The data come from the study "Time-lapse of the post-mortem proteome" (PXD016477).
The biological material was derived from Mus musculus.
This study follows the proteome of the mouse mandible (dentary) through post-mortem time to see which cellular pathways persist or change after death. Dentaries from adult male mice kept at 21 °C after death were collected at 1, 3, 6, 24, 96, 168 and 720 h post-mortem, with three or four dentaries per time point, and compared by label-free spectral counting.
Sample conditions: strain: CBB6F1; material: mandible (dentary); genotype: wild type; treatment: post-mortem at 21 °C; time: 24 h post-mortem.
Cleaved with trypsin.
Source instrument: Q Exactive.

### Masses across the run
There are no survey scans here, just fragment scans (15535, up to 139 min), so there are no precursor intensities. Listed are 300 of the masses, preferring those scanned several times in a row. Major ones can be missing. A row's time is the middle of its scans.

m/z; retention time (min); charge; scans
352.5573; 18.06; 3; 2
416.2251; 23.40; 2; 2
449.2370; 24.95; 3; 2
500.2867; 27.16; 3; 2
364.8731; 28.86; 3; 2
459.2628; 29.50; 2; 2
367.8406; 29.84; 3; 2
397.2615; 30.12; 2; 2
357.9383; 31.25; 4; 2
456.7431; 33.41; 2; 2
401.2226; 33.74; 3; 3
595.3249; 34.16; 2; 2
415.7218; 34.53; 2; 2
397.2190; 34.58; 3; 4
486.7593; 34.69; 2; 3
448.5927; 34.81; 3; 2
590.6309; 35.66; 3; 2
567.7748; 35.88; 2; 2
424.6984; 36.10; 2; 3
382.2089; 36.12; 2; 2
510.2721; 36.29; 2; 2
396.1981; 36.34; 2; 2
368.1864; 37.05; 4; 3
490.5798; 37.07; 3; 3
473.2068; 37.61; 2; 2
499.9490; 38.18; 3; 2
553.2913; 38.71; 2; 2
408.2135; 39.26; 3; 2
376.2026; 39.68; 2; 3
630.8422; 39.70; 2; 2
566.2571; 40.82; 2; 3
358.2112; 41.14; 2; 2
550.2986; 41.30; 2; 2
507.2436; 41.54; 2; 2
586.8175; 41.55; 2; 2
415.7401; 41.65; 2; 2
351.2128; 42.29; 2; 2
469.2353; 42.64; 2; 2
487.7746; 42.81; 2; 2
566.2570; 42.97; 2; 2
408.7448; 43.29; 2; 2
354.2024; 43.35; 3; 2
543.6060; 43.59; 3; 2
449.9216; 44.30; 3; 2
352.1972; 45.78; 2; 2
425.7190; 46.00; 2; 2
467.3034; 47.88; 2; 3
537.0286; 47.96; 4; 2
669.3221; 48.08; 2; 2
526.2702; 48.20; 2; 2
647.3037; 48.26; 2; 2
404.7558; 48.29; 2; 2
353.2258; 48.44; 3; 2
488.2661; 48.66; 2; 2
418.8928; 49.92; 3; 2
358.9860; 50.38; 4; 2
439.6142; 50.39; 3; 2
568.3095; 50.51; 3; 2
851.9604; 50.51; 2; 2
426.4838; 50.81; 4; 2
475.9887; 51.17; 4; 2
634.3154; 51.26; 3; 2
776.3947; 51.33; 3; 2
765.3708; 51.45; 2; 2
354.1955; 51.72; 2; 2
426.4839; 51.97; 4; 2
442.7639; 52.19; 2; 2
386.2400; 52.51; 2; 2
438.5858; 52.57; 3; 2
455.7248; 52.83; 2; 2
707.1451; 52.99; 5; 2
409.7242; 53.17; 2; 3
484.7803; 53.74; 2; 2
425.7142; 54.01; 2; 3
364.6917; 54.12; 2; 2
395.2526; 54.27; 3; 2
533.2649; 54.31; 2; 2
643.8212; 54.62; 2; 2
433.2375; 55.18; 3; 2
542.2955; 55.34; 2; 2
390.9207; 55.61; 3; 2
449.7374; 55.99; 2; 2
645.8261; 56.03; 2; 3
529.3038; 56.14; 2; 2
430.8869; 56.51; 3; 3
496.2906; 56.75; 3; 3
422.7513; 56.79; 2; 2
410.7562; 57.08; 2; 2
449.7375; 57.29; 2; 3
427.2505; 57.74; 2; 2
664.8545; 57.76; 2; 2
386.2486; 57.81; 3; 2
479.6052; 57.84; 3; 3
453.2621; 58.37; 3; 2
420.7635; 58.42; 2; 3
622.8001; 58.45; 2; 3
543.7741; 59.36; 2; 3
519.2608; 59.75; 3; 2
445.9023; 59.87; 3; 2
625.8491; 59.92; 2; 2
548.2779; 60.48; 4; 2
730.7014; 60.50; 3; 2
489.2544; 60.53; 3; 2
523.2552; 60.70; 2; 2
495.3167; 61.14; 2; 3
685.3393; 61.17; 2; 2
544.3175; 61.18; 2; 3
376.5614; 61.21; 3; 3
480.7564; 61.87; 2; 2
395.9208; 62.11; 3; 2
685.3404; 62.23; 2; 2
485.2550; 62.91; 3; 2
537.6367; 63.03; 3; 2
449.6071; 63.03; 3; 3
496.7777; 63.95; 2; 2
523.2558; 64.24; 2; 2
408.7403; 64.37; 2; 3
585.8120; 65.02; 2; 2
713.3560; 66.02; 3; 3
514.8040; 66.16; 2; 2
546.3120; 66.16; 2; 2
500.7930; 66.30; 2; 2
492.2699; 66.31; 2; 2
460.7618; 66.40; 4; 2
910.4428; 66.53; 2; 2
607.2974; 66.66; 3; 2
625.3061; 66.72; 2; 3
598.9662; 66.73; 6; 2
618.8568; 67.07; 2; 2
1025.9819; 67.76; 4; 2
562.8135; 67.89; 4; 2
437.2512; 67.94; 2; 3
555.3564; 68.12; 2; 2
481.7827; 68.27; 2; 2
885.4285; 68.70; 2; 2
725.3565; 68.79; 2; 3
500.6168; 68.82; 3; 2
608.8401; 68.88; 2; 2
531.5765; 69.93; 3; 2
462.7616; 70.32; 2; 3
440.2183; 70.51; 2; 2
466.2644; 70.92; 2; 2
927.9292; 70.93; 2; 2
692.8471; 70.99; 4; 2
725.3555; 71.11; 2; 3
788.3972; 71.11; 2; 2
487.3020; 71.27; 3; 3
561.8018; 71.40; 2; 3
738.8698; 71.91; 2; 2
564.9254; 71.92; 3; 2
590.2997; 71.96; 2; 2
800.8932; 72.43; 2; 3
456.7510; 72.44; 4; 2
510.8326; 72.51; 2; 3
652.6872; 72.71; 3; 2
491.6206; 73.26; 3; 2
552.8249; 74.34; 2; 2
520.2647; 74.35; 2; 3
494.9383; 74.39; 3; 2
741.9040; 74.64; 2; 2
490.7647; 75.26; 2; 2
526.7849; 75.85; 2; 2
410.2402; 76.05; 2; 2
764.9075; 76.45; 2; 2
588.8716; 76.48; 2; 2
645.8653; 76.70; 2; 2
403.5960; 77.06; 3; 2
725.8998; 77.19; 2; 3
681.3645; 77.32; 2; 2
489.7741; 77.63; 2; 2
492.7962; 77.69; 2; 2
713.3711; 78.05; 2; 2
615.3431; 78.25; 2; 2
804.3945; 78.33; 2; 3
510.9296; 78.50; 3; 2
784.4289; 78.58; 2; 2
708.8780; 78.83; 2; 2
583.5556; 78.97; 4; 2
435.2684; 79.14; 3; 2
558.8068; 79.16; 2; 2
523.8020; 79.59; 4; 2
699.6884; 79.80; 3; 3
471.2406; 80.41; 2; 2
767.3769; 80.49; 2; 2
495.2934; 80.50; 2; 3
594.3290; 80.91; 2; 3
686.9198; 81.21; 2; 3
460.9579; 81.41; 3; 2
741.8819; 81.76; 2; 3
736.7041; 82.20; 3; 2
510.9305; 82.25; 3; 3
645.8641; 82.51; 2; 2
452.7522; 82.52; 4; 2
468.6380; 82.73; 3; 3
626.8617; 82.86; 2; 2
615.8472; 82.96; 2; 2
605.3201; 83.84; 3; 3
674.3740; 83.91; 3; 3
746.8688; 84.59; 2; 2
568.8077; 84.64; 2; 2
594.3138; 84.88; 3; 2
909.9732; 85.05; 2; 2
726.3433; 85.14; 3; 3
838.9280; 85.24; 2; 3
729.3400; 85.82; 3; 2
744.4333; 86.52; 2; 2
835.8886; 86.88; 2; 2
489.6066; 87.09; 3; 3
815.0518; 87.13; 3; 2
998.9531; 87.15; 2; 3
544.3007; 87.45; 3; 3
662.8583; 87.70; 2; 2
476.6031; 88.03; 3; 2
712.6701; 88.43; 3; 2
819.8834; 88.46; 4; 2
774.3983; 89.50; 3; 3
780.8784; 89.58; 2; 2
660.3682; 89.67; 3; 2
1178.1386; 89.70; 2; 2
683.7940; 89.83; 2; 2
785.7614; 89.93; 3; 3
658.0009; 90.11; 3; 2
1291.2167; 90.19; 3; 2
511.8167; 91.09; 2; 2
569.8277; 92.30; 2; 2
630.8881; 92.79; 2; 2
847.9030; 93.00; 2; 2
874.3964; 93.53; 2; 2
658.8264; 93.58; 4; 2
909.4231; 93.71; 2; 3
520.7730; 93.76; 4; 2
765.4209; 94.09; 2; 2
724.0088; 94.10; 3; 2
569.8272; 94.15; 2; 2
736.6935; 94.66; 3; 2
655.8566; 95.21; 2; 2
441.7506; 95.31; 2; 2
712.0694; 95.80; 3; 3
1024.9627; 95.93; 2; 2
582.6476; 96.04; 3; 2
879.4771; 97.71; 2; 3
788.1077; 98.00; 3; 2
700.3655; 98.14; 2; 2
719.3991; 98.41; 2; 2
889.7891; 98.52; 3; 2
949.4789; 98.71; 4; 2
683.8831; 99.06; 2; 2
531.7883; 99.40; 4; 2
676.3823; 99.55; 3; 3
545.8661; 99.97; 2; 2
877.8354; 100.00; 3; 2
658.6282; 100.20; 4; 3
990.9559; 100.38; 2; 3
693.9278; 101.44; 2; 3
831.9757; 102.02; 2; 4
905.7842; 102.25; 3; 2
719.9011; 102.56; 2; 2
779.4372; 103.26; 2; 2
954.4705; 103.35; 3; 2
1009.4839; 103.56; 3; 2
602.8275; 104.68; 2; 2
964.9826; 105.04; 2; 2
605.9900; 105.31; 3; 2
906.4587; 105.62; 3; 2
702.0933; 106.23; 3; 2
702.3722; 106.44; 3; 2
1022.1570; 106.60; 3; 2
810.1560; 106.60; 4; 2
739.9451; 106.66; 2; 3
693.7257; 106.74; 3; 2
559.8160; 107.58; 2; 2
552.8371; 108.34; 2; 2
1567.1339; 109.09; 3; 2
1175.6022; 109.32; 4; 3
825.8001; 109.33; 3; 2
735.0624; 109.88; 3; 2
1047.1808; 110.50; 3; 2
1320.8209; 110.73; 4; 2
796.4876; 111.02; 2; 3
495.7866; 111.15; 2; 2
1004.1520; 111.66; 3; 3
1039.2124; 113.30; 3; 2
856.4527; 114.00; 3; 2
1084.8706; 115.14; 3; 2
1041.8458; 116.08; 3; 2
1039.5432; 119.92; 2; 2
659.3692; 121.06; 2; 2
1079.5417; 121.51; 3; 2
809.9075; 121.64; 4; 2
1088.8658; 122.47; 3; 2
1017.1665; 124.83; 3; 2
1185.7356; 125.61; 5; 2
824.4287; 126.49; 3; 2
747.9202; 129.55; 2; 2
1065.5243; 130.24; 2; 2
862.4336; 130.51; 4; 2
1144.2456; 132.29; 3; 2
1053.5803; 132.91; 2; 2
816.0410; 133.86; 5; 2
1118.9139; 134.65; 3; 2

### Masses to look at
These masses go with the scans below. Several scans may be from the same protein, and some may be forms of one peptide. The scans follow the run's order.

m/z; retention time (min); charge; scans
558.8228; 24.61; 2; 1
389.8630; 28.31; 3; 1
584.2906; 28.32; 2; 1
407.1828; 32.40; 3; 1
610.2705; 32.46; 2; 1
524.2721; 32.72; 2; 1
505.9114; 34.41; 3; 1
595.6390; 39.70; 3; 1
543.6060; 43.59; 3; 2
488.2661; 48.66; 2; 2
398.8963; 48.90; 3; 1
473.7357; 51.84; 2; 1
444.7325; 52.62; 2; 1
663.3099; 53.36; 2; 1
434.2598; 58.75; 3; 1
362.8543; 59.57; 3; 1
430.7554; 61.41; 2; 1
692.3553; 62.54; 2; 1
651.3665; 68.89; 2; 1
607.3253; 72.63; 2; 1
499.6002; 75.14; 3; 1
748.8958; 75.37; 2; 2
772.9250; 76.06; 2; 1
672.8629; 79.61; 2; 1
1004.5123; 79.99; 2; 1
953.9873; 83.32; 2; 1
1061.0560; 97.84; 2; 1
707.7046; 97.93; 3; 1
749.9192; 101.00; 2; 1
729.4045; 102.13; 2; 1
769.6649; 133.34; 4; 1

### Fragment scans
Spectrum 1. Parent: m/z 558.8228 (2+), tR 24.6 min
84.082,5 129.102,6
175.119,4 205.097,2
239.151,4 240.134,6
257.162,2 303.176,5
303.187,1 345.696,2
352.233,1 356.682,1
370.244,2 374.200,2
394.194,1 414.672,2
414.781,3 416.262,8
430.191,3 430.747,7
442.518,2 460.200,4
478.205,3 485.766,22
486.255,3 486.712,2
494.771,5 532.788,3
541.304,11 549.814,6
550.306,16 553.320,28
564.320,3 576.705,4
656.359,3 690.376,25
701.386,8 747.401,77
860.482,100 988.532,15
Putative IDs: {"KQLGHHIGAR": 0.99}
Assigned peaks: imm. K-NH3 84.082, y1 175.119, b2-H2O 239.151, b2-NH3 240.134, b2 257.162, y3 303.176, y6^2+ 345.696, b3-H2O 352.233, b3 370.244, y7^2+ 374.200, y4 416.262, y8^2+ 430.747, y9-NH3^2+ 486.255, y9^2+ 494.771, prec-H2O^2+ 549.814, prec-NH3^2+ 550.306, y5 553.320, b5 564.320, y6 690.376, b6 701.386, y7 747.401, y8 860.482, y9 988.532

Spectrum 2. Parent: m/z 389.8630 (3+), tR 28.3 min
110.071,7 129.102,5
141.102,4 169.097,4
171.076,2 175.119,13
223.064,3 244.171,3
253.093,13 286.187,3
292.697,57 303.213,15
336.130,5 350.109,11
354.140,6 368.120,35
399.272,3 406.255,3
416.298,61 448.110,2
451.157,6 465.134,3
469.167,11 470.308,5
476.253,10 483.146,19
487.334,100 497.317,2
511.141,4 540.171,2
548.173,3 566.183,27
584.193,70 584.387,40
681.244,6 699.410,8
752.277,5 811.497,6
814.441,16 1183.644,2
Putative IDs: {"TDHDDPALKR": 0.99}
Assigned peaks: imm. H 110.071, int. PA-CO 141.102, int. PA 169.097, y1 175.119, y4^2+ 244.171, int. DH 253.093, y2-NH3 286.187, y5^2+ 292.697, y2 303.213, b3-H2O 336.130, b3 354.140, int. DHD 368.120, y3-NH3 399.272, y3 416.298, b4-H2O 451.157, b4 469.167, y4-NH3 470.308, y8^2+ 476.253, int. DHDD 483.146, y4 487.334, b5-H2O 566.183, b5 584.193, y5 584.387, b6 681.244, y6 699.410, b7 752.277, y7 814.441

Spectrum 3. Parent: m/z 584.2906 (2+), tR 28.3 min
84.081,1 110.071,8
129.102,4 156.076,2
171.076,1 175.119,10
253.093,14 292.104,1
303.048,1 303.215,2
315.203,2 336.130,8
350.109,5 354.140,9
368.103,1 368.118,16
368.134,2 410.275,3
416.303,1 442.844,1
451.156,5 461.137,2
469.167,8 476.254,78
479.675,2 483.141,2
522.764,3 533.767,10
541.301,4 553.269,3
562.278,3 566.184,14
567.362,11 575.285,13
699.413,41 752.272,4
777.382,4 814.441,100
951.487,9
Same neutral mass as scan 2, at another charge and at about the same time. Recurring here: scan 2's b3, b4, y1, y2, y6, y7 and y8^2+.
Putative IDs: {"TDHDDPALKR": 0.99}
Assigned peaks: imm. K-NH3 84.081, imm. H 110.071, y1 175.119, int. DH 253.093, y2 303.215, b3-H2O 336.130, b3 354.140, int. DHD 368.118, int. PALK 410.275, b4-H2O 451.156, b4 469.167, y8^2+ 476.254, y9^2+ 533.767, b5-H2O 566.184, y5-NH3 567.362, prec-H2O^2+ 575.285, y6 699.413, y7 814.441

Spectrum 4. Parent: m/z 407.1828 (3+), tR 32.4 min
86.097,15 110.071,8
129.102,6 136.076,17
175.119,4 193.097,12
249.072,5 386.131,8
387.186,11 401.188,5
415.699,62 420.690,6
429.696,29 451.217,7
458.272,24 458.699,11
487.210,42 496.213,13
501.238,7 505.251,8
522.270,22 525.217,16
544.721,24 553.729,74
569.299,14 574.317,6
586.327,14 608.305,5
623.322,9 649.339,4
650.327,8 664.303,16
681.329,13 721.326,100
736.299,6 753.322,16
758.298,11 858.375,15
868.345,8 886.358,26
Putative IDs: {"LGYQRTDHDD": 0.99}
Assigned peaks: imm. L/I 86.097, imm. H 110.071, imm. Y 136.076, y2 249.072, y3 386.131, int. QRTD 501.238, int. GYQR 505.251, y8^2+ 525.217, y9-H2O^2+ 544.721, y9^2+ 553.729, y6 758.298, y7-H2O 868.345, y7 886.358

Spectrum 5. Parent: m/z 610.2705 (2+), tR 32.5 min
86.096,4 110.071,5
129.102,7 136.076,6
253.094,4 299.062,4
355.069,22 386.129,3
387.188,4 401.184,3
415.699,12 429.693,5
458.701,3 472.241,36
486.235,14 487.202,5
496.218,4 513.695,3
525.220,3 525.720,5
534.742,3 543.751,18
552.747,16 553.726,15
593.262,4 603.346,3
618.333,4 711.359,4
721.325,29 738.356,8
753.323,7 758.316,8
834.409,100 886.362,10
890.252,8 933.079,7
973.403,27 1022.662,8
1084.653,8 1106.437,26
The same neutral mass as scan 4, in a different charge state and at about the same time. Shared peaks include scan 4's y3, y7, y8^2+ and y9^2+.
Putative IDs: {"LGYQRTDHDD": 0.99}
Assigned peaks: imm. L/I 86.096, imm. H 110.071, imm. Y 136.076, int. DH 253.094, y3 386.129, b8^2+ 486.235, y8^2+ 525.220, b9-H2O^2+ 534.742, b9^2+ 543.751, y9^2+ 553.726, b5 618.333, b7 834.409, y7 886.362, y9 1106.437

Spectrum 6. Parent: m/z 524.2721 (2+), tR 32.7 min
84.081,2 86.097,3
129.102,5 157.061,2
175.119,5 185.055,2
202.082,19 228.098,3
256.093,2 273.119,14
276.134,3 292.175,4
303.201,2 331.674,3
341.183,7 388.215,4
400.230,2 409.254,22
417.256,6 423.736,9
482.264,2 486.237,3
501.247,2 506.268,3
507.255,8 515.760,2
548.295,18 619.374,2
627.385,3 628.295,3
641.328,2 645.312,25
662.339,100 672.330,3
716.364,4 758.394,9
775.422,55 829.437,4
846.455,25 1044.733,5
Putative IDs: {"SNALNMNKR": 0.99}
Assigned peaks: imm. K-NH3 84.081, imm. L/I 86.097, y1 175.119, b2-NH3 185.055, b2 202.082, b3-NH3 256.093, b3 273.119, y5^2+ 331.674, y6^2+ 388.215, y3-NH3 400.230, y3 417.256, y7^2+ 423.736, prec-NH3^2+ 515.760, y4 548.295, y5-NH3 645.312, y5 662.339, y6-NH3 758.394, y6 775.422, y7-NH3 829.437, y7 846.455

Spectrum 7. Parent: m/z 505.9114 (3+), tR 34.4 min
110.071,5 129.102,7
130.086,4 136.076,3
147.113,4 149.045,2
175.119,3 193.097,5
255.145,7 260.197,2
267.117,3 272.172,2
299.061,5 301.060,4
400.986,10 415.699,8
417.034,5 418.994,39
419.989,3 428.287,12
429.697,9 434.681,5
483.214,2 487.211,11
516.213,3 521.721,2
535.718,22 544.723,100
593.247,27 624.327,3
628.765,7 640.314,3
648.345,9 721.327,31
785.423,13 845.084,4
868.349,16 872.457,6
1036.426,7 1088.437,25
Putative IDs: {"GYQRTDHDDPALK": 0.99}
Assigned peaks: imm. H 110.071, y1-H2O 129.102, y1-NH3 130.086, imm. Y 136.076, y1 147.113, a2 193.097, y2 260.197, y4 428.287, b7^2+ 429.697, b8^2+ 487.211, b9-H2O^2+ 535.718, b9^2+ 544.723, b10^2+ 593.247, b11^2+ 628.765, b6 721.327, b9 1088.437

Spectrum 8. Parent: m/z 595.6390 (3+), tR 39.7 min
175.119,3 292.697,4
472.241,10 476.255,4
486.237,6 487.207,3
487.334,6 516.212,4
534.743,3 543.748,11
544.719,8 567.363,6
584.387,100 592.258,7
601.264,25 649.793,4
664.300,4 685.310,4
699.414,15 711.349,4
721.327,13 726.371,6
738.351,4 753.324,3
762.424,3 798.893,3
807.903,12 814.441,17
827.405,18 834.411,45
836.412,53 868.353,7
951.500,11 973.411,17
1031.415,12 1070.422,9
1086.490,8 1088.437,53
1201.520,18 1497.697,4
Compared with scan 4, this peptide measures about 565.37 Da heavier. Shifted by that mass, divided by the ion's charge: scan 4's y2 to 814.441 (y7 here), y3 to 951.500 (y8 here), y8^2+ to 807.903 (y13^2+ here), y9^2+ to 836.412 (y14^2+ here).
Putative IDs: {"LGYQRTDHDDPALKR": 0.99}
Assigned peaks: y1 175.119, y5^2+ 292.697, y8^2+ 476.255, b8^2+ 486.237, y4 487.334, b9-H2O^2+ 534.743, b9^2+ 543.748, y5-NH3 567.363, y5 584.387, b10-H2O^2+ 592.258, b10^2+ 601.264, b11^2+ 649.793, b12^2+ 685.310, y6 699.414, y12^2+ 726.371, y13-H2O^2+ 798.893, y13^2+ 807.903, y7 814.441, y14-H2O^2+ 827.405, b7 834.411, y14^2+ 836.412, y8 951.500, b9 1086.490, b10 1201.520

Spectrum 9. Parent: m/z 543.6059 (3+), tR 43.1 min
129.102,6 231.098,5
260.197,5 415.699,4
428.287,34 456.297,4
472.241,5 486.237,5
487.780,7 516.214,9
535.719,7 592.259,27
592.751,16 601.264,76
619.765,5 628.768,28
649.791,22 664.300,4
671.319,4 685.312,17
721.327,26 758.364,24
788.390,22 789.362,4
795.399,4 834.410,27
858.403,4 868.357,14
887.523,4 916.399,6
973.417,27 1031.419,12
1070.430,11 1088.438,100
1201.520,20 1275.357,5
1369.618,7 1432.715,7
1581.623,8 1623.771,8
Relative to scan 7, the neutral mass is about 113.08 Da heavier. Shared peaks include scan 7's y2 and y4. Moved by the same mass, divided by the ion's charge: that scan's b6 to 834.410 (b7 here), b7^2+ to 486.237 (b8^2+ here), b9 to 1201.520 (b10 here), b9^2+ to 601.264 (b10^2+ here), b10^2+ to 649.791 (b11^2+ here).
Putative IDs: {"LGYQRTDHDDPALK": 0.90}
Assigned peaks: y1-H2O 129.102, y2 260.197, y4 428.287, b8^2+ 486.237, b10-H2O^2+ 592.259, b10-NH3^2+ 592.751, b10^2+ 601.264, b11^2+ 649.791, b12^2+ 685.312, y13^2+ 758.364, y7 795.399, b7 834.410, b10 1201.520, b12 1369.618

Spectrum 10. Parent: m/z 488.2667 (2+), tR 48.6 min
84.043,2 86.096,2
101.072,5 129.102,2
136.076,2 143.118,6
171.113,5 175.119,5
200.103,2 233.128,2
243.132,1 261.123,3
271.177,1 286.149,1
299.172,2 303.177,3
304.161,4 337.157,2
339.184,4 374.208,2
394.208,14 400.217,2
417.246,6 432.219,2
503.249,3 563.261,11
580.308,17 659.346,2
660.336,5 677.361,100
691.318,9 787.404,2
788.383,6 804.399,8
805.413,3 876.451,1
Putative IDs: {"VAQPYLER": 0.99}
Assigned peaks: imm. E-H2O 84.043, imm. L/I 86.096, imm. Q 101.072, imm. Y 136.076, a2 143.118, b2 171.113, y1 175.119, int. AQ 200.103, int. PY-CO 233.128, int. LE 243.132, int. PY 261.123, a3 271.177, y2-H2O 286.149, b3 299.172, y2 304.161, y5^2+ 339.184, int. PYL 374.208, y6-H2O^2+ 394.208, y3-NH3 400.217, y3 417.246, int. PYLE 503.249, y4 580.308, y5-H2O 659.346, y5-NH3 660.336, y5 677.361, y6-H2O 787.404, y6 805.413, y7 876.451

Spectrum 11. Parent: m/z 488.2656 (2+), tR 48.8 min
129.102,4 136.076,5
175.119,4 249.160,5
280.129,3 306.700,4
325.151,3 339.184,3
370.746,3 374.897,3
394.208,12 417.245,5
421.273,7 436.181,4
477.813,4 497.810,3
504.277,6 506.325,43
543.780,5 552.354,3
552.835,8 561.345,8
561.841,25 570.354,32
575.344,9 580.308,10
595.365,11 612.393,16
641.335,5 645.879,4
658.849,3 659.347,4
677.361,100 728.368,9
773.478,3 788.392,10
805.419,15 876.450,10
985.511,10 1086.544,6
The same precursor as scan 10 and at about the same time. Recurring here: that scan's y1, y3, y4, y5, y5^2+, y6 and y7.
Putative IDs: {"VAQPYLER": 0.99}
Assigned peaks: imm. Y 136.076, y1 175.119, y5^2+ 339.184, y6-H2O^2+ 394.208, y3 417.245, y4 580.308, y5-H2O 659.347, y5 677.361, y6-NH3 788.392, y6 805.419, y7 876.450

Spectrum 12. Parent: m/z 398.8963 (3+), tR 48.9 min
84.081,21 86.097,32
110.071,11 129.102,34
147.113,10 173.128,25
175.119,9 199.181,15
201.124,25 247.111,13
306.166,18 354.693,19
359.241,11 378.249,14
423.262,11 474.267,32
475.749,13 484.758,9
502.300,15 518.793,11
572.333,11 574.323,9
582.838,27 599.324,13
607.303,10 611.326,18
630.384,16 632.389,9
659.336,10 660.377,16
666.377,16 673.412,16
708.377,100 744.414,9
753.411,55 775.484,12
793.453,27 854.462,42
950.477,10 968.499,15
Putative IDs: {"LINTSDKLYK": 0.99}
Assigned peaks: imm. K-NH3 84.081, imm. L/I 86.097, y1-H2O 129.102, y1 147.113, a2 199.181, y3 423.262, y8-H2O^2+ 475.749, y8^2+ 484.758, y5 666.377, y6 753.411, y7 854.462, y8-H2O 950.477, y8 968.499

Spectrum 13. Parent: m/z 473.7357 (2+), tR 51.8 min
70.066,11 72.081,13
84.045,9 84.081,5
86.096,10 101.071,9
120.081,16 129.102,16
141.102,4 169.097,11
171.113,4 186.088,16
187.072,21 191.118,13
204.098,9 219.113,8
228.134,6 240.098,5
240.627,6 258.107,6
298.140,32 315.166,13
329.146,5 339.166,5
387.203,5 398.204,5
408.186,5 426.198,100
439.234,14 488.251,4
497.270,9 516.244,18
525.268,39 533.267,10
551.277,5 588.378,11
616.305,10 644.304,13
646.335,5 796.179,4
Putative IDs: {"FAPAEQVQG": 0.99}
Assigned peaks: imm. P 70.066, imm. V 72.081, imm. E-H2O 84.045, imm. Q 101.071, imm. F 120.081, y2-H2O 186.088, y2-NH3 187.072, a2 191.118, y2 204.098, b2 219.113, int. PAE 298.140, int. AEQ 329.146, b4 387.203, int. PAEQ 426.198, a5 488.251, b5 516.244, int. PAEQV 525.268, a6 616.305, b6 644.304

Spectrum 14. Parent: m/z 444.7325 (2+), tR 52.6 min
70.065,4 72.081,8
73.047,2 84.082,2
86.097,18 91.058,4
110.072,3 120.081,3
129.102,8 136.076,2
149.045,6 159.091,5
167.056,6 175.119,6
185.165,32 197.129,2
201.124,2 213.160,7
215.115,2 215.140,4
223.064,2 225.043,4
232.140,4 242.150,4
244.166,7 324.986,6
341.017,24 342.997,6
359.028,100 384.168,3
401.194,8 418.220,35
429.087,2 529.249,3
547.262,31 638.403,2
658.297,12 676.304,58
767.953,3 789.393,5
Putative IDs: {"VIEEWGR": 0.99}
Assigned peaks: imm. V 72.081, imm. L/I 86.097, imm. W 159.091, y1 175.119, a2 185.165, b2 213.160, y2-NH3 215.115, y2 232.140, y3-NH3 401.194, y3 418.220, y4-H2O 529.249, y4 547.262, y5-H2O 658.297, y5 676.304, y6 789.393

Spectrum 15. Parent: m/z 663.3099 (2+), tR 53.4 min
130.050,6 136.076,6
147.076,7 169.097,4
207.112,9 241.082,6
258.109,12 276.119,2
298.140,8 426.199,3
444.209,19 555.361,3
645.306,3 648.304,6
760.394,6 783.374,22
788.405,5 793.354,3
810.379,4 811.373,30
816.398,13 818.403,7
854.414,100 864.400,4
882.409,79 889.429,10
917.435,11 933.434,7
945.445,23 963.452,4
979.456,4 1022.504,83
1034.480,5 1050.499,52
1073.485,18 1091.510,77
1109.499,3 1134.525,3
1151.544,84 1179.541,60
Putative IDs: {"AYGTDRFAPAEQ": 0.99}
Assigned peaks: y1-NH3 130.050, imm. Y 136.076, y1 147.076, int. AP 169.097, a2 207.112, y2-H2O 258.109, y2 276.119, int. PAE 298.140, y4-H2O 426.199, y4 444.209, a7 783.374, b7-H2O 793.354, b7 811.373, a8 854.414, b8-H2O 864.400, b8 882.409, y8 933.434, b9 979.456, a10 1022.504, y9 1034.480, b10 1050.499, y10 1091.510, a11 1151.544, b11 1179.541

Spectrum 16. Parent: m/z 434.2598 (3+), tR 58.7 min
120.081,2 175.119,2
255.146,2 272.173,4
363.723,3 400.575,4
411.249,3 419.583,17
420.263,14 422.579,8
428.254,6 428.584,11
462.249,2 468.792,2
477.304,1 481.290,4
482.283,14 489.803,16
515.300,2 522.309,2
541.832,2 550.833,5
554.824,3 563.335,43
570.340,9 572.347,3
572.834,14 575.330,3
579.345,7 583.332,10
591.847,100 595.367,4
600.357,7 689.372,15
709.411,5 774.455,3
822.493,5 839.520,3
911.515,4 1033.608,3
Putative IDs: {"TGFRLNLARPR": 0.99}
Assigned peaks: imm. F 120.081, y1 175.119, y2-NH3 255.146, y2 272.173, y6^2+ 363.723, y10^3+ 400.575, y3-NH3 411.249, y7^2+ 420.263, prec-H2O^3+ 428.254, prec-NH3^3+ 428.584, b4 462.249, y4-NH3 482.283, y8-NH3^2+ 489.803, b9^2+ 515.300, b10-H2O^2+ 554.824, y9-NH3^2+ 563.335, b5 575.330, y10-NH3^2+ 591.847, y5-NH3 595.367, y10^2+ 600.357, b6 689.372, y6-NH3 709.411, y7-NH3 822.493, y7 839.520

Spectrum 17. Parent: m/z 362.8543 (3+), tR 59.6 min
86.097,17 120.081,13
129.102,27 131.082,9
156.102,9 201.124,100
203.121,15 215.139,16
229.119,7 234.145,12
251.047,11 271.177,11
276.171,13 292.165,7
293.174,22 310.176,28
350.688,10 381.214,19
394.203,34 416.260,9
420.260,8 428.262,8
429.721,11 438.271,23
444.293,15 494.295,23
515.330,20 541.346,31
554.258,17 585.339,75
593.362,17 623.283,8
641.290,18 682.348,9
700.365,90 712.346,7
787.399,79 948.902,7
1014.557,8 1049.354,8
Putative IDs: {"DIASDFKYK": 0.99}
Assigned peaks: imm. L/I 86.097, imm. F 120.081, y1-H2O 129.102, a2 201.124, b2 229.119, int. FK 276.171, y2-H2O 292.165, y4^2+ 293.174, y2 310.176, y5^2+ 350.688, y6^2+ 394.203, y3-H2O 420.260, y7^2+ 429.721, y3 438.271, int. DFKY 554.258, y4 585.339, y5 700.365, y6 787.399

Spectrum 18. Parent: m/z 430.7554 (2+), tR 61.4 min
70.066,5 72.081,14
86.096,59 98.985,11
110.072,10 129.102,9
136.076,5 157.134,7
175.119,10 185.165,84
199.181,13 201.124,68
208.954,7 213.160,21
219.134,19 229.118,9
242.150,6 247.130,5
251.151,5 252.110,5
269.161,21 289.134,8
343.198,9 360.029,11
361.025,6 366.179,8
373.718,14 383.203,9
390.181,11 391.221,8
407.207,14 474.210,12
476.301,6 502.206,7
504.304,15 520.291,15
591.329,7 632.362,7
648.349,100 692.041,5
Putative IDs: {"LVGALTMR": 0.99}
Assigned peaks: imm. V 72.081, imm. L/I 86.096, y1 175.119, a2 185.165, b2 213.160, int. GAL 242.150, y2-NH3 289.134, int. GALT 343.198, y3-NH3 390.181, y3 407.207, y4 520.291, y5 591.329, y6 648.349

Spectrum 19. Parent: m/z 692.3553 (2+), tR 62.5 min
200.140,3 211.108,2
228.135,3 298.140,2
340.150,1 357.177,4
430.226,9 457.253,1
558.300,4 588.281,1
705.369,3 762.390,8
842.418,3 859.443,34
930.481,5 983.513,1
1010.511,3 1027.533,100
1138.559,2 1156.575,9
Putative IDs: {"NLEPAPGFTANPR": 0.99}
Assigned peaks: a2 200.140, b2-NH3 211.108, b2 228.135, int. EPA 298.140, b3-NH3 340.150, b3 357.177, y8^2+ 430.226, y4 457.253, y5 558.300, int. PGFTAN 588.281, y6 705.369, y7 762.390, y8-NH3 842.418, y8 859.443, y9 930.481, y10-NH3 1010.511, y10 1027.533, y11-H2O 1138.559, y11 1156.575

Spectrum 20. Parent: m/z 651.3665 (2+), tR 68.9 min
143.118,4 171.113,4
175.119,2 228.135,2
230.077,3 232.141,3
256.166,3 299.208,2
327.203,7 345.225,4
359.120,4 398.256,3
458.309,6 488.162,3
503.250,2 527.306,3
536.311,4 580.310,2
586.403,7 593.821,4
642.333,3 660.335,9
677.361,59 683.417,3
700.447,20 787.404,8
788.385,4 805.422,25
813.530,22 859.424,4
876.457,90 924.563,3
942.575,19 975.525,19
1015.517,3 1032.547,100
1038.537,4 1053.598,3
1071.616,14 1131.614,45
Against scan 10, the neutral mass is about 326.20 Da heavier. Recurring here: that scan's y1, y4, y5, y6 and y7.
Putative IDs: {"AVVGVAQPYLER": 0.99}
Assigned peaks: a2 143.118, b2 171.113, y1 175.119, int. GVA 228.135, int. VVG 256.166, a4 299.208, b4 327.203, int. PYLE 503.250, y4 580.310, y5-NH3 660.335, y5 677.361, y6-H2O 787.404, y6 805.422, y7-NH3 859.424, y7 876.457, y8 975.525, y9-NH3 1015.517, y9 1032.547, y10 1131.614

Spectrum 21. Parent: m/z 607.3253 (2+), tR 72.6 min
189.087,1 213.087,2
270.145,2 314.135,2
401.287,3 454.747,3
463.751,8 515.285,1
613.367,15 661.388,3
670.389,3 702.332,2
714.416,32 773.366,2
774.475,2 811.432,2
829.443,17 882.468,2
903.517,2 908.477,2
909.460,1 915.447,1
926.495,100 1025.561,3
Putative IDs: {"TSVPDTPDLLR": 0.99}
Assigned peaks: b2 189.087, int. PD 213.087, b3-H2O 270.145, int. PDT 314.135, y3 401.287, y8-H2O^2+ 454.747, y8^2+ 463.751, y5 613.367, y6 714.416, y7-H2O 811.432, y7 829.443, y8-H2O 908.477, y8-NH3 909.460, y8 926.495, y9 1025.561

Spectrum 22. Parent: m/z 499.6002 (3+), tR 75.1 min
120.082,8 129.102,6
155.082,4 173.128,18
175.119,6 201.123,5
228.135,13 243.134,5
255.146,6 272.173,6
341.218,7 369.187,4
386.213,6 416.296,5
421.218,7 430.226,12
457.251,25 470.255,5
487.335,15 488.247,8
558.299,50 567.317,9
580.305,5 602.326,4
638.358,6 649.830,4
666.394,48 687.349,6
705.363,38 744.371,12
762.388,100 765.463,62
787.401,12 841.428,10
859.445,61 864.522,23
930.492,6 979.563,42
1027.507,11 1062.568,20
Relative to scan 19, this peptide measures about 113.08 Da heavier. Recurring here: scan 19's y4, y5, y6, y7, y8, y8^2+ and y9. Shifted by that mass: scan 19's b2 to 341.218 (b3 here), b3 to 470.255 (b4 here).
Putative IDs: {"LNLEPAPGFTANPR": 0.99}
Assigned peaks: imm. F 120.082, int. PG 155.082, y1 175.119, b2 228.135, int. LE 243.134, y2-NH3 255.146, y2 272.173, b3 341.218, y3-NH3 369.187, y3 386.213, y8-H2O^2+ 421.218, y8^2+ 430.226, y4 457.251, b4 470.255, y5 558.299, b5 567.317, b6 638.358, y6-H2O 687.349, y6 705.363, y7-H2O 744.371, y7 762.388, y8-H2O 841.428, y8 859.445, y9 930.492

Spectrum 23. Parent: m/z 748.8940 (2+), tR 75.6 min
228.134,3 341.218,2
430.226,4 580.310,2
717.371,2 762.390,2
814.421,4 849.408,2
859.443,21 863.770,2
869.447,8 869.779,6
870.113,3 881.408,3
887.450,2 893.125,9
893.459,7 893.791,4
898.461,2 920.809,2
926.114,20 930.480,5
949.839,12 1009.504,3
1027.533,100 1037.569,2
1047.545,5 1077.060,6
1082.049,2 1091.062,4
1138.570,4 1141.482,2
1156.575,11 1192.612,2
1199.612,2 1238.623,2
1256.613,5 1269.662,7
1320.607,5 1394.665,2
The same neutral mass as scan 22, at another charge and at about the same time. The peaks in common include scan 22's b2, b3, y7, y8, y8^2+ and y9.
Putative IDs: {"LNLEPAPGFTANPR": 0.90}
Assigned peaks: b2 228.134, b3 341.218, y8^2+ 430.226, y7 762.390, y8 859.443, y9 930.480, y10 1027.533, y11-H2O 1138.570, y11 1156.575, y12 1269.662

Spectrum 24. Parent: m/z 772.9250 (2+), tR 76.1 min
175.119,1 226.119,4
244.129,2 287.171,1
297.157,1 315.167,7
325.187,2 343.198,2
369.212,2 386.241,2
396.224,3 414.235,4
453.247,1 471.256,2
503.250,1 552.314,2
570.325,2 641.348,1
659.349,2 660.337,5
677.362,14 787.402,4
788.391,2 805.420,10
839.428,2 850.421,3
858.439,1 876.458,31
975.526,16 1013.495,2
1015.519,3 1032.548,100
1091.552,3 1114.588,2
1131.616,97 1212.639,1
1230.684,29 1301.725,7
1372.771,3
Against scan 20, this peptide measures about 243.12 Da heavier. The peaks in common include scan 20's y1, y5, y6, y7, y8, y9 and y10. Shifted by that mass: that scan's b2 to 414.235 (b5 here), b4 to 570.325 (b7 here).
Putative IDs: {"ATAAVVGVAQPYLER": 0.99}
Assigned peaks: y1 175.119, b3-H2O 226.119, b3 244.129, a4 287.171, b4-H2O 297.157, b4 315.167, int. TAAV 343.198, a5 386.241, b5-H2O 396.224, b5 414.235, int. PYLE 503.250, b7-H2O 552.314, b7 570.325, y5-H2O 659.349, y5-NH3 660.337, y5 677.362, y6-NH3 788.391, y6 805.420, y7 876.458, y8 975.526, y9-NH3 1015.519, y9 1032.548, y10-NH3 1114.588, y10 1131.616, y11 1230.684, y12 1301.725, y13 1372.771

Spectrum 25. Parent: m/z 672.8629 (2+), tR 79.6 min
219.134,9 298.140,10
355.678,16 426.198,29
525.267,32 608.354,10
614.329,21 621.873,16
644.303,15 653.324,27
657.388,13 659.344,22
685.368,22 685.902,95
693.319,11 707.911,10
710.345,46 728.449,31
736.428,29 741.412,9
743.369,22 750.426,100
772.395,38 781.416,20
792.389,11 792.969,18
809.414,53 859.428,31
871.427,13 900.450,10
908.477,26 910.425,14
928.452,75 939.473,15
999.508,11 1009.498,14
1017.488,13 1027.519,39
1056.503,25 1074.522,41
Putative IDs: {"FAPAEQVQGVVVT": 0.99}
Assigned peaks: y2 219.134, b6 644.303, b7 743.369, b8 871.427, a9 900.450, b9 928.452, b10-H2O 1009.498, b10 1027.519

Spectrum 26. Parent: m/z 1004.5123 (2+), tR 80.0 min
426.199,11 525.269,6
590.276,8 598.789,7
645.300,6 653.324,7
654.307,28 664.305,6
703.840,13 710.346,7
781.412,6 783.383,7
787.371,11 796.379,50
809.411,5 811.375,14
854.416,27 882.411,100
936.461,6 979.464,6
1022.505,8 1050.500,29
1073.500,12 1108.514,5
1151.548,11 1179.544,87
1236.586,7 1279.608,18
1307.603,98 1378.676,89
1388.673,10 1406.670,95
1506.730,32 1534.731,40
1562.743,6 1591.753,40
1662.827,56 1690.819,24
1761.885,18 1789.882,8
Against scan 25, this peptide measures about 663.30 Da heavier. Moved by the same mass: scan 25's b6 to 1307.603 (b12 here), b7 to 1406.670 (b13 here), b8 to 1534.731 (b14 here), b9 to 1591.753 (b15 here), b10 to 1690.819 (b16 here).
Putative IDs: {"AYGTDRFAPAEQVQGVVVT": 0.99}
Assigned peaks: int. PAEQ 426.199, int. PAEQV 525.269, b11^2+ 590.276, b12-H2O^2+ 645.300, int. PAEQVQ 653.324, b12^2+ 654.307, b6 664.305, b13^2+ 703.840, a7 783.383, b15-H2O^2+ 787.371, b15^2+ 796.379, b7 811.375, a8 854.416, b8 882.411, b18-NH3^2+ 936.461, b9 979.464, a10 1022.505, b10 1050.500, a11 1151.548, b11 1179.544, a12 1279.608, b12 1307.603, a13 1378.676, b13 1406.670, a14 1506.730, b14 1534.731, b15 1591.753, a16 1662.827, b16 1690.819, a17 1761.885, b17 1789.882

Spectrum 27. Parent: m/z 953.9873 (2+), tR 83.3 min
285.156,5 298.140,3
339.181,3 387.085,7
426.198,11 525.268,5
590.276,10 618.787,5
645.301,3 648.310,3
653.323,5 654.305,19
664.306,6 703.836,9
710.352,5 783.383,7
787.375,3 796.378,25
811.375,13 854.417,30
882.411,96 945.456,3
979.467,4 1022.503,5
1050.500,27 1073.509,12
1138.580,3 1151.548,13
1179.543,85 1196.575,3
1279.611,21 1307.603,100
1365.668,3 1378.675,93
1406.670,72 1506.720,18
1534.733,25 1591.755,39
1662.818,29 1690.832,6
Against scan 26, this peptide measures about 101.05 Da lighter. The peaks in common include scan 26's b12, b12^2+, b13, b13^2+, b14, b15, b15^2+ and b16.
Putative IDs: {"AYGTDRFAPAEQVQGVVV": 0.99}
Assigned peaks: int. VQG 285.156, int. PAE 298.140, int. PAEQ 426.198, int. PAEQV 525.268, b11^2+ 590.276, b12-H2O^2+ 645.301, int. PAEQVQ 653.323, b12^2+ 654.305, b6 664.306, b13^2+ 703.836, a7 783.383, b15-H2O^2+ 787.375, b15^2+ 796.378, b7 811.375, a8 854.417, b8 882.411, b9 979.467, a10 1022.503, b10 1050.500, a11 1151.548, b11 1179.543, a12 1279.611, b12 1307.603, a13 1378.675, b13 1406.670, b14 1534.733, b15 1591.755, a16 1662.818, b16 1690.832

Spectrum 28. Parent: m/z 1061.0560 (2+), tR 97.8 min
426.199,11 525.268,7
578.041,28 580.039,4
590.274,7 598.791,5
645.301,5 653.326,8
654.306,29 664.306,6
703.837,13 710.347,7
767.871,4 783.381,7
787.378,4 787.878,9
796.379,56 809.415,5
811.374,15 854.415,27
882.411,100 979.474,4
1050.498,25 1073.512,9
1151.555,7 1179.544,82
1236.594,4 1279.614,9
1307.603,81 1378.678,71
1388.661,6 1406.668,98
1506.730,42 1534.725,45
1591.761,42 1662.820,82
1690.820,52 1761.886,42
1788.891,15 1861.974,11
Compared with scan 26, this peptide measures about 113.09 Da heavier. Shared peaks include scan 26's b12, b12^2+, b13, b13^2+, b14, b15, b15^2+ and b16.
Putative IDs: {"AYGTDRFAPAEQVQGVVVTL": 0.99}
Assigned peaks: int. PAEQ 426.199, int. PAEQV 525.268, b11^2+ 590.274, b12-H2O^2+ 645.301, int. PAEQVQ 653.326, b12^2+ 654.306, b6 664.306, b13^2+ 703.837, b14^2+ 767.871, a7 783.381, b15-H2O^2+ 787.378, b15^2+ 796.379, b7 811.374, a8 854.415, b8 882.411, b9 979.474, b10 1050.498, a11 1151.555, b11 1179.544, a12 1279.614, b12 1307.603, a13 1378.678, b13-H2O 1388.661, b13 1406.668, a14 1506.730, b14 1534.725, b15 1591.761, a16 1662.820, b16 1690.820

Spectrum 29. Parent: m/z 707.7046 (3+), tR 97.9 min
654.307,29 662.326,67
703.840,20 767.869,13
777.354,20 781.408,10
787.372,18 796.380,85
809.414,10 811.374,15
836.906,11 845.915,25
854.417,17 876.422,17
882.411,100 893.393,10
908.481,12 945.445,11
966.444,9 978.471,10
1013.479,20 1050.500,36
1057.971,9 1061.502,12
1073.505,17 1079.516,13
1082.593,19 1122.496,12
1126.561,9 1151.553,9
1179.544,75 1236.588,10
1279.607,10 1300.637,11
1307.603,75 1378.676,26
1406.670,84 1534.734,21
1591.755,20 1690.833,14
The same neutral mass as scan 28, in a different charge state and at about the same time. The peaks in common include that scan's b12^2+, b13, b13^2+, b14, b14^2+, b15, b15^2+ and b16.
Putative IDs: {"AYGTDRFAPAEQVQGVVVTL": 0.90}
Assigned peaks: b12^2+ 654.307, b13^2+ 703.840, b14^2+ 767.869, b15-H2O^2+ 787.372, b15^2+ 796.380, b7 811.374, b16-H2O^2+ 836.906, b16^2+ 845.915, a8 854.417, b8 882.411, b10 1050.500, a11 1151.553, b11 1179.544, a12 1279.607, b12 1307.603, a13 1378.676, b13 1406.670, b14 1534.734, b15 1591.755, b16 1690.833

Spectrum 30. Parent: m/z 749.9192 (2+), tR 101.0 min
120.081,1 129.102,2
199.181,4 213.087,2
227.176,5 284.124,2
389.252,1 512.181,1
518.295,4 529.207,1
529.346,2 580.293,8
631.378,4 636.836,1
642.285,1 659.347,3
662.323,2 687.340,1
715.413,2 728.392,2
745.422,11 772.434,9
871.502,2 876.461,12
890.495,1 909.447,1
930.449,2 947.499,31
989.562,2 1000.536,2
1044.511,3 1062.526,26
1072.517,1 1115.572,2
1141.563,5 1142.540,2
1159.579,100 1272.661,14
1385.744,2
Putative IDs: {"ILLPDAMNIELTR": 0.99}
Assigned peaks: a2 199.181, int. PD 213.087, b2 227.176, int. PDA 284.124, y3 389.252, y4 518.295, int. PDAMN 529.207, y10^2+ 580.293, y5 631.378, y11^2+ 636.836, y6-NH3 728.392, y6 745.422, y7 876.461, y8 947.499, y9-H2O 1044.511, y9 1062.526, y10-H2O 1141.563, y10 1159.579, y11 1272.661, y12 1385.744

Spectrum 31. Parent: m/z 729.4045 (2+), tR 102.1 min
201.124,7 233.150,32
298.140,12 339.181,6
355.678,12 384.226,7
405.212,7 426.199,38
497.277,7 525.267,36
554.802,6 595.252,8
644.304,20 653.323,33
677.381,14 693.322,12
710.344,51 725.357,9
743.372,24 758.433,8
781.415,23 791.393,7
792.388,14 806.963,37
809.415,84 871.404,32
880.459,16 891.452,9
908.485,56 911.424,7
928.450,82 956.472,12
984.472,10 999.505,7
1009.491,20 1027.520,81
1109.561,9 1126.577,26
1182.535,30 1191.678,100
Relative to scan 25, this peptide measures about 113.08 Da heavier. The peaks in common include that scan's b6, b7, b9 and b10.
Putative IDs: {"FAPAEQVQGVVVTL": 0.90}
Assigned peaks: y2 233.150, int. PAE 298.140, int. VQGV 384.226, int. PAEQ 426.199, int. PAEQV 525.267, b6 644.304, int. PAEQVQ 653.323, b7-H2O 725.357, b7 743.372, b9-NH3 911.424, b9 928.450, b10 1027.520, b11-NH3 1109.561

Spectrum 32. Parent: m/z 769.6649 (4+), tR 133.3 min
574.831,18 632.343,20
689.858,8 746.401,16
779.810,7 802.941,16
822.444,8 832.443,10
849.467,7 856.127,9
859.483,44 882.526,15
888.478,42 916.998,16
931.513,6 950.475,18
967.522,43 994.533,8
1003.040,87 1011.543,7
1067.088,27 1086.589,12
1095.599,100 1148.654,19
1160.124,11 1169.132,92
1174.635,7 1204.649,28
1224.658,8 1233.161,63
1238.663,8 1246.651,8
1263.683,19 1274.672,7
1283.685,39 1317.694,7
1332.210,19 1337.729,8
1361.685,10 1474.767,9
Putative IDs: {"LLADPTGAFGKATDLLLDDSLVSLFGNRR": 0.99}
Assigned peaks: y10^2+ 574.831, y11^2+ 632.343, y12^2+ 689.858, y13^2+ 746.401, y14^2+ 802.941, y23^3+ 822.444, y7-NH3 832.443, y7 849.467, y24^3+ 856.127, y15^2+ 859.483, y25^3+ 888.478, y16^2+ 916.998, y8-NH3 931.513, y17^2+ 967.522, y18-NH3^2+ 994.533, y18^2+ 1003.040, y19^2+ 1067.088, y20-H2O^2+ 1086.589, y20^2+ 1095.599, y10 1148.654, y21-H2O^2+ 1160.124, y21^2+ 1169.132, y22^2+ 1204.649, y23-NH3^2+ 1224.658, y23^2+ 1233.161, y11-NH3 1246.651, y11 1263.683, y24-H2O^2+ 1274.672, y24^2+ 1283.685, y25^2+ 1332.210, y12-NH3 1361.685, y13-NH3 1474.767

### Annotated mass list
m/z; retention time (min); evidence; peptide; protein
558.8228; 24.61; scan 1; KQLGHHIGAR; Neb
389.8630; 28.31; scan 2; TDHDDPALKR; Cilp2
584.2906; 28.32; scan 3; TDHDDPALKR; Cilp2
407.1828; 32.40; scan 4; LGYQRTDHDD; Cilp2
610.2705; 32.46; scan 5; LGYQRTDHDD; Cilp2
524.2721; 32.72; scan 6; SNALNMNKR; Neb
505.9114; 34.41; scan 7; GYQRTDHDDPALK; Cilp2
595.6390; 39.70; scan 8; LGYQRTDHDDPALKR; Cilp2
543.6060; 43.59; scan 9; LGYQRTDHDDPALK; Cilp2
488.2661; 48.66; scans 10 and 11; VAQPYLER; Cilp2
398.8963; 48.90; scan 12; LINTSDKLYK; Neb
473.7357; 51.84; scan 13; FAPAEQVQG; Cilp2
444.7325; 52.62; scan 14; VIEEWGR; Prdx5
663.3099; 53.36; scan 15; AYGTDRFAPAEQ; Cilp2
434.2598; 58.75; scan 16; TGFRLNLARPR; Cilp2
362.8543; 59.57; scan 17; DIASDFKYK; Neb
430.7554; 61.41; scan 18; LVGALTMR; Cilp2
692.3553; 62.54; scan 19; NLEPAPGFTANPR; Cilp2
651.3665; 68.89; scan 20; AVVGVAQPYLER; Cilp2
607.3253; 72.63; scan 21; TSVPDTPDLLR; Neb
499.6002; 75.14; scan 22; LNLEPAPGFTANPR; Cilp2
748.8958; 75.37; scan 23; LNLEPAPGFTANPR; Cilp2
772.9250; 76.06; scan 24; ATAAVVGVAQPYLER; Cilp2
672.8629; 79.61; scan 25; FAPAEQVQGVVVT; Cilp2
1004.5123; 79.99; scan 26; AYGTDRFAPAEQVQGVVVT; Cilp2
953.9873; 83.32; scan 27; AYGTDRFAPAEQVQGVVV; Cilp2
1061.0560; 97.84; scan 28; AYGTDRFAPAEQVQGVVVTL; Cilp2
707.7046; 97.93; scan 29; AYGTDRFAPAEQVQGVVVTL; Cilp2
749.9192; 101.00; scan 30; ILLPDAMNIELTR; Neb
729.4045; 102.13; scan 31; FAPAEQVQGVVVTL; Cilp2
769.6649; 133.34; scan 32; LLADPTGAFGKATDLLLDDSLVSLFGNRR; Prdx5

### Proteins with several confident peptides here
- Scans 1, 6, 12, 17, 21 and 30: 6 peptides of Nebulin (Neb, A0A571BF58). These scans cover residues 2140-2152, 2296-2304, 2502-2511, 2552-2561, 3194-3202 and 5897-5907 of its 7523 residues.
- Scans 2, 3, 4, 5, 7, 8, 9, 10, 11, 13, 15, 16, 18, 19, 20, 22, 23, 24, 25, 26, 27, 28, 29 and 31: 19 peptides of Cartilage intermediate layer protein 2 (Cilp2, D3Z7H8). These scans cover residues 721-728, 749-782 and 833-873 of its 1162 residues.
- Scans 14 and 32: 2 peptides of Peroxiredoxin-5, mitochondrial (Prdx5, P99029). These scans cover residues 129-135 and 145-173 of its 210 residues.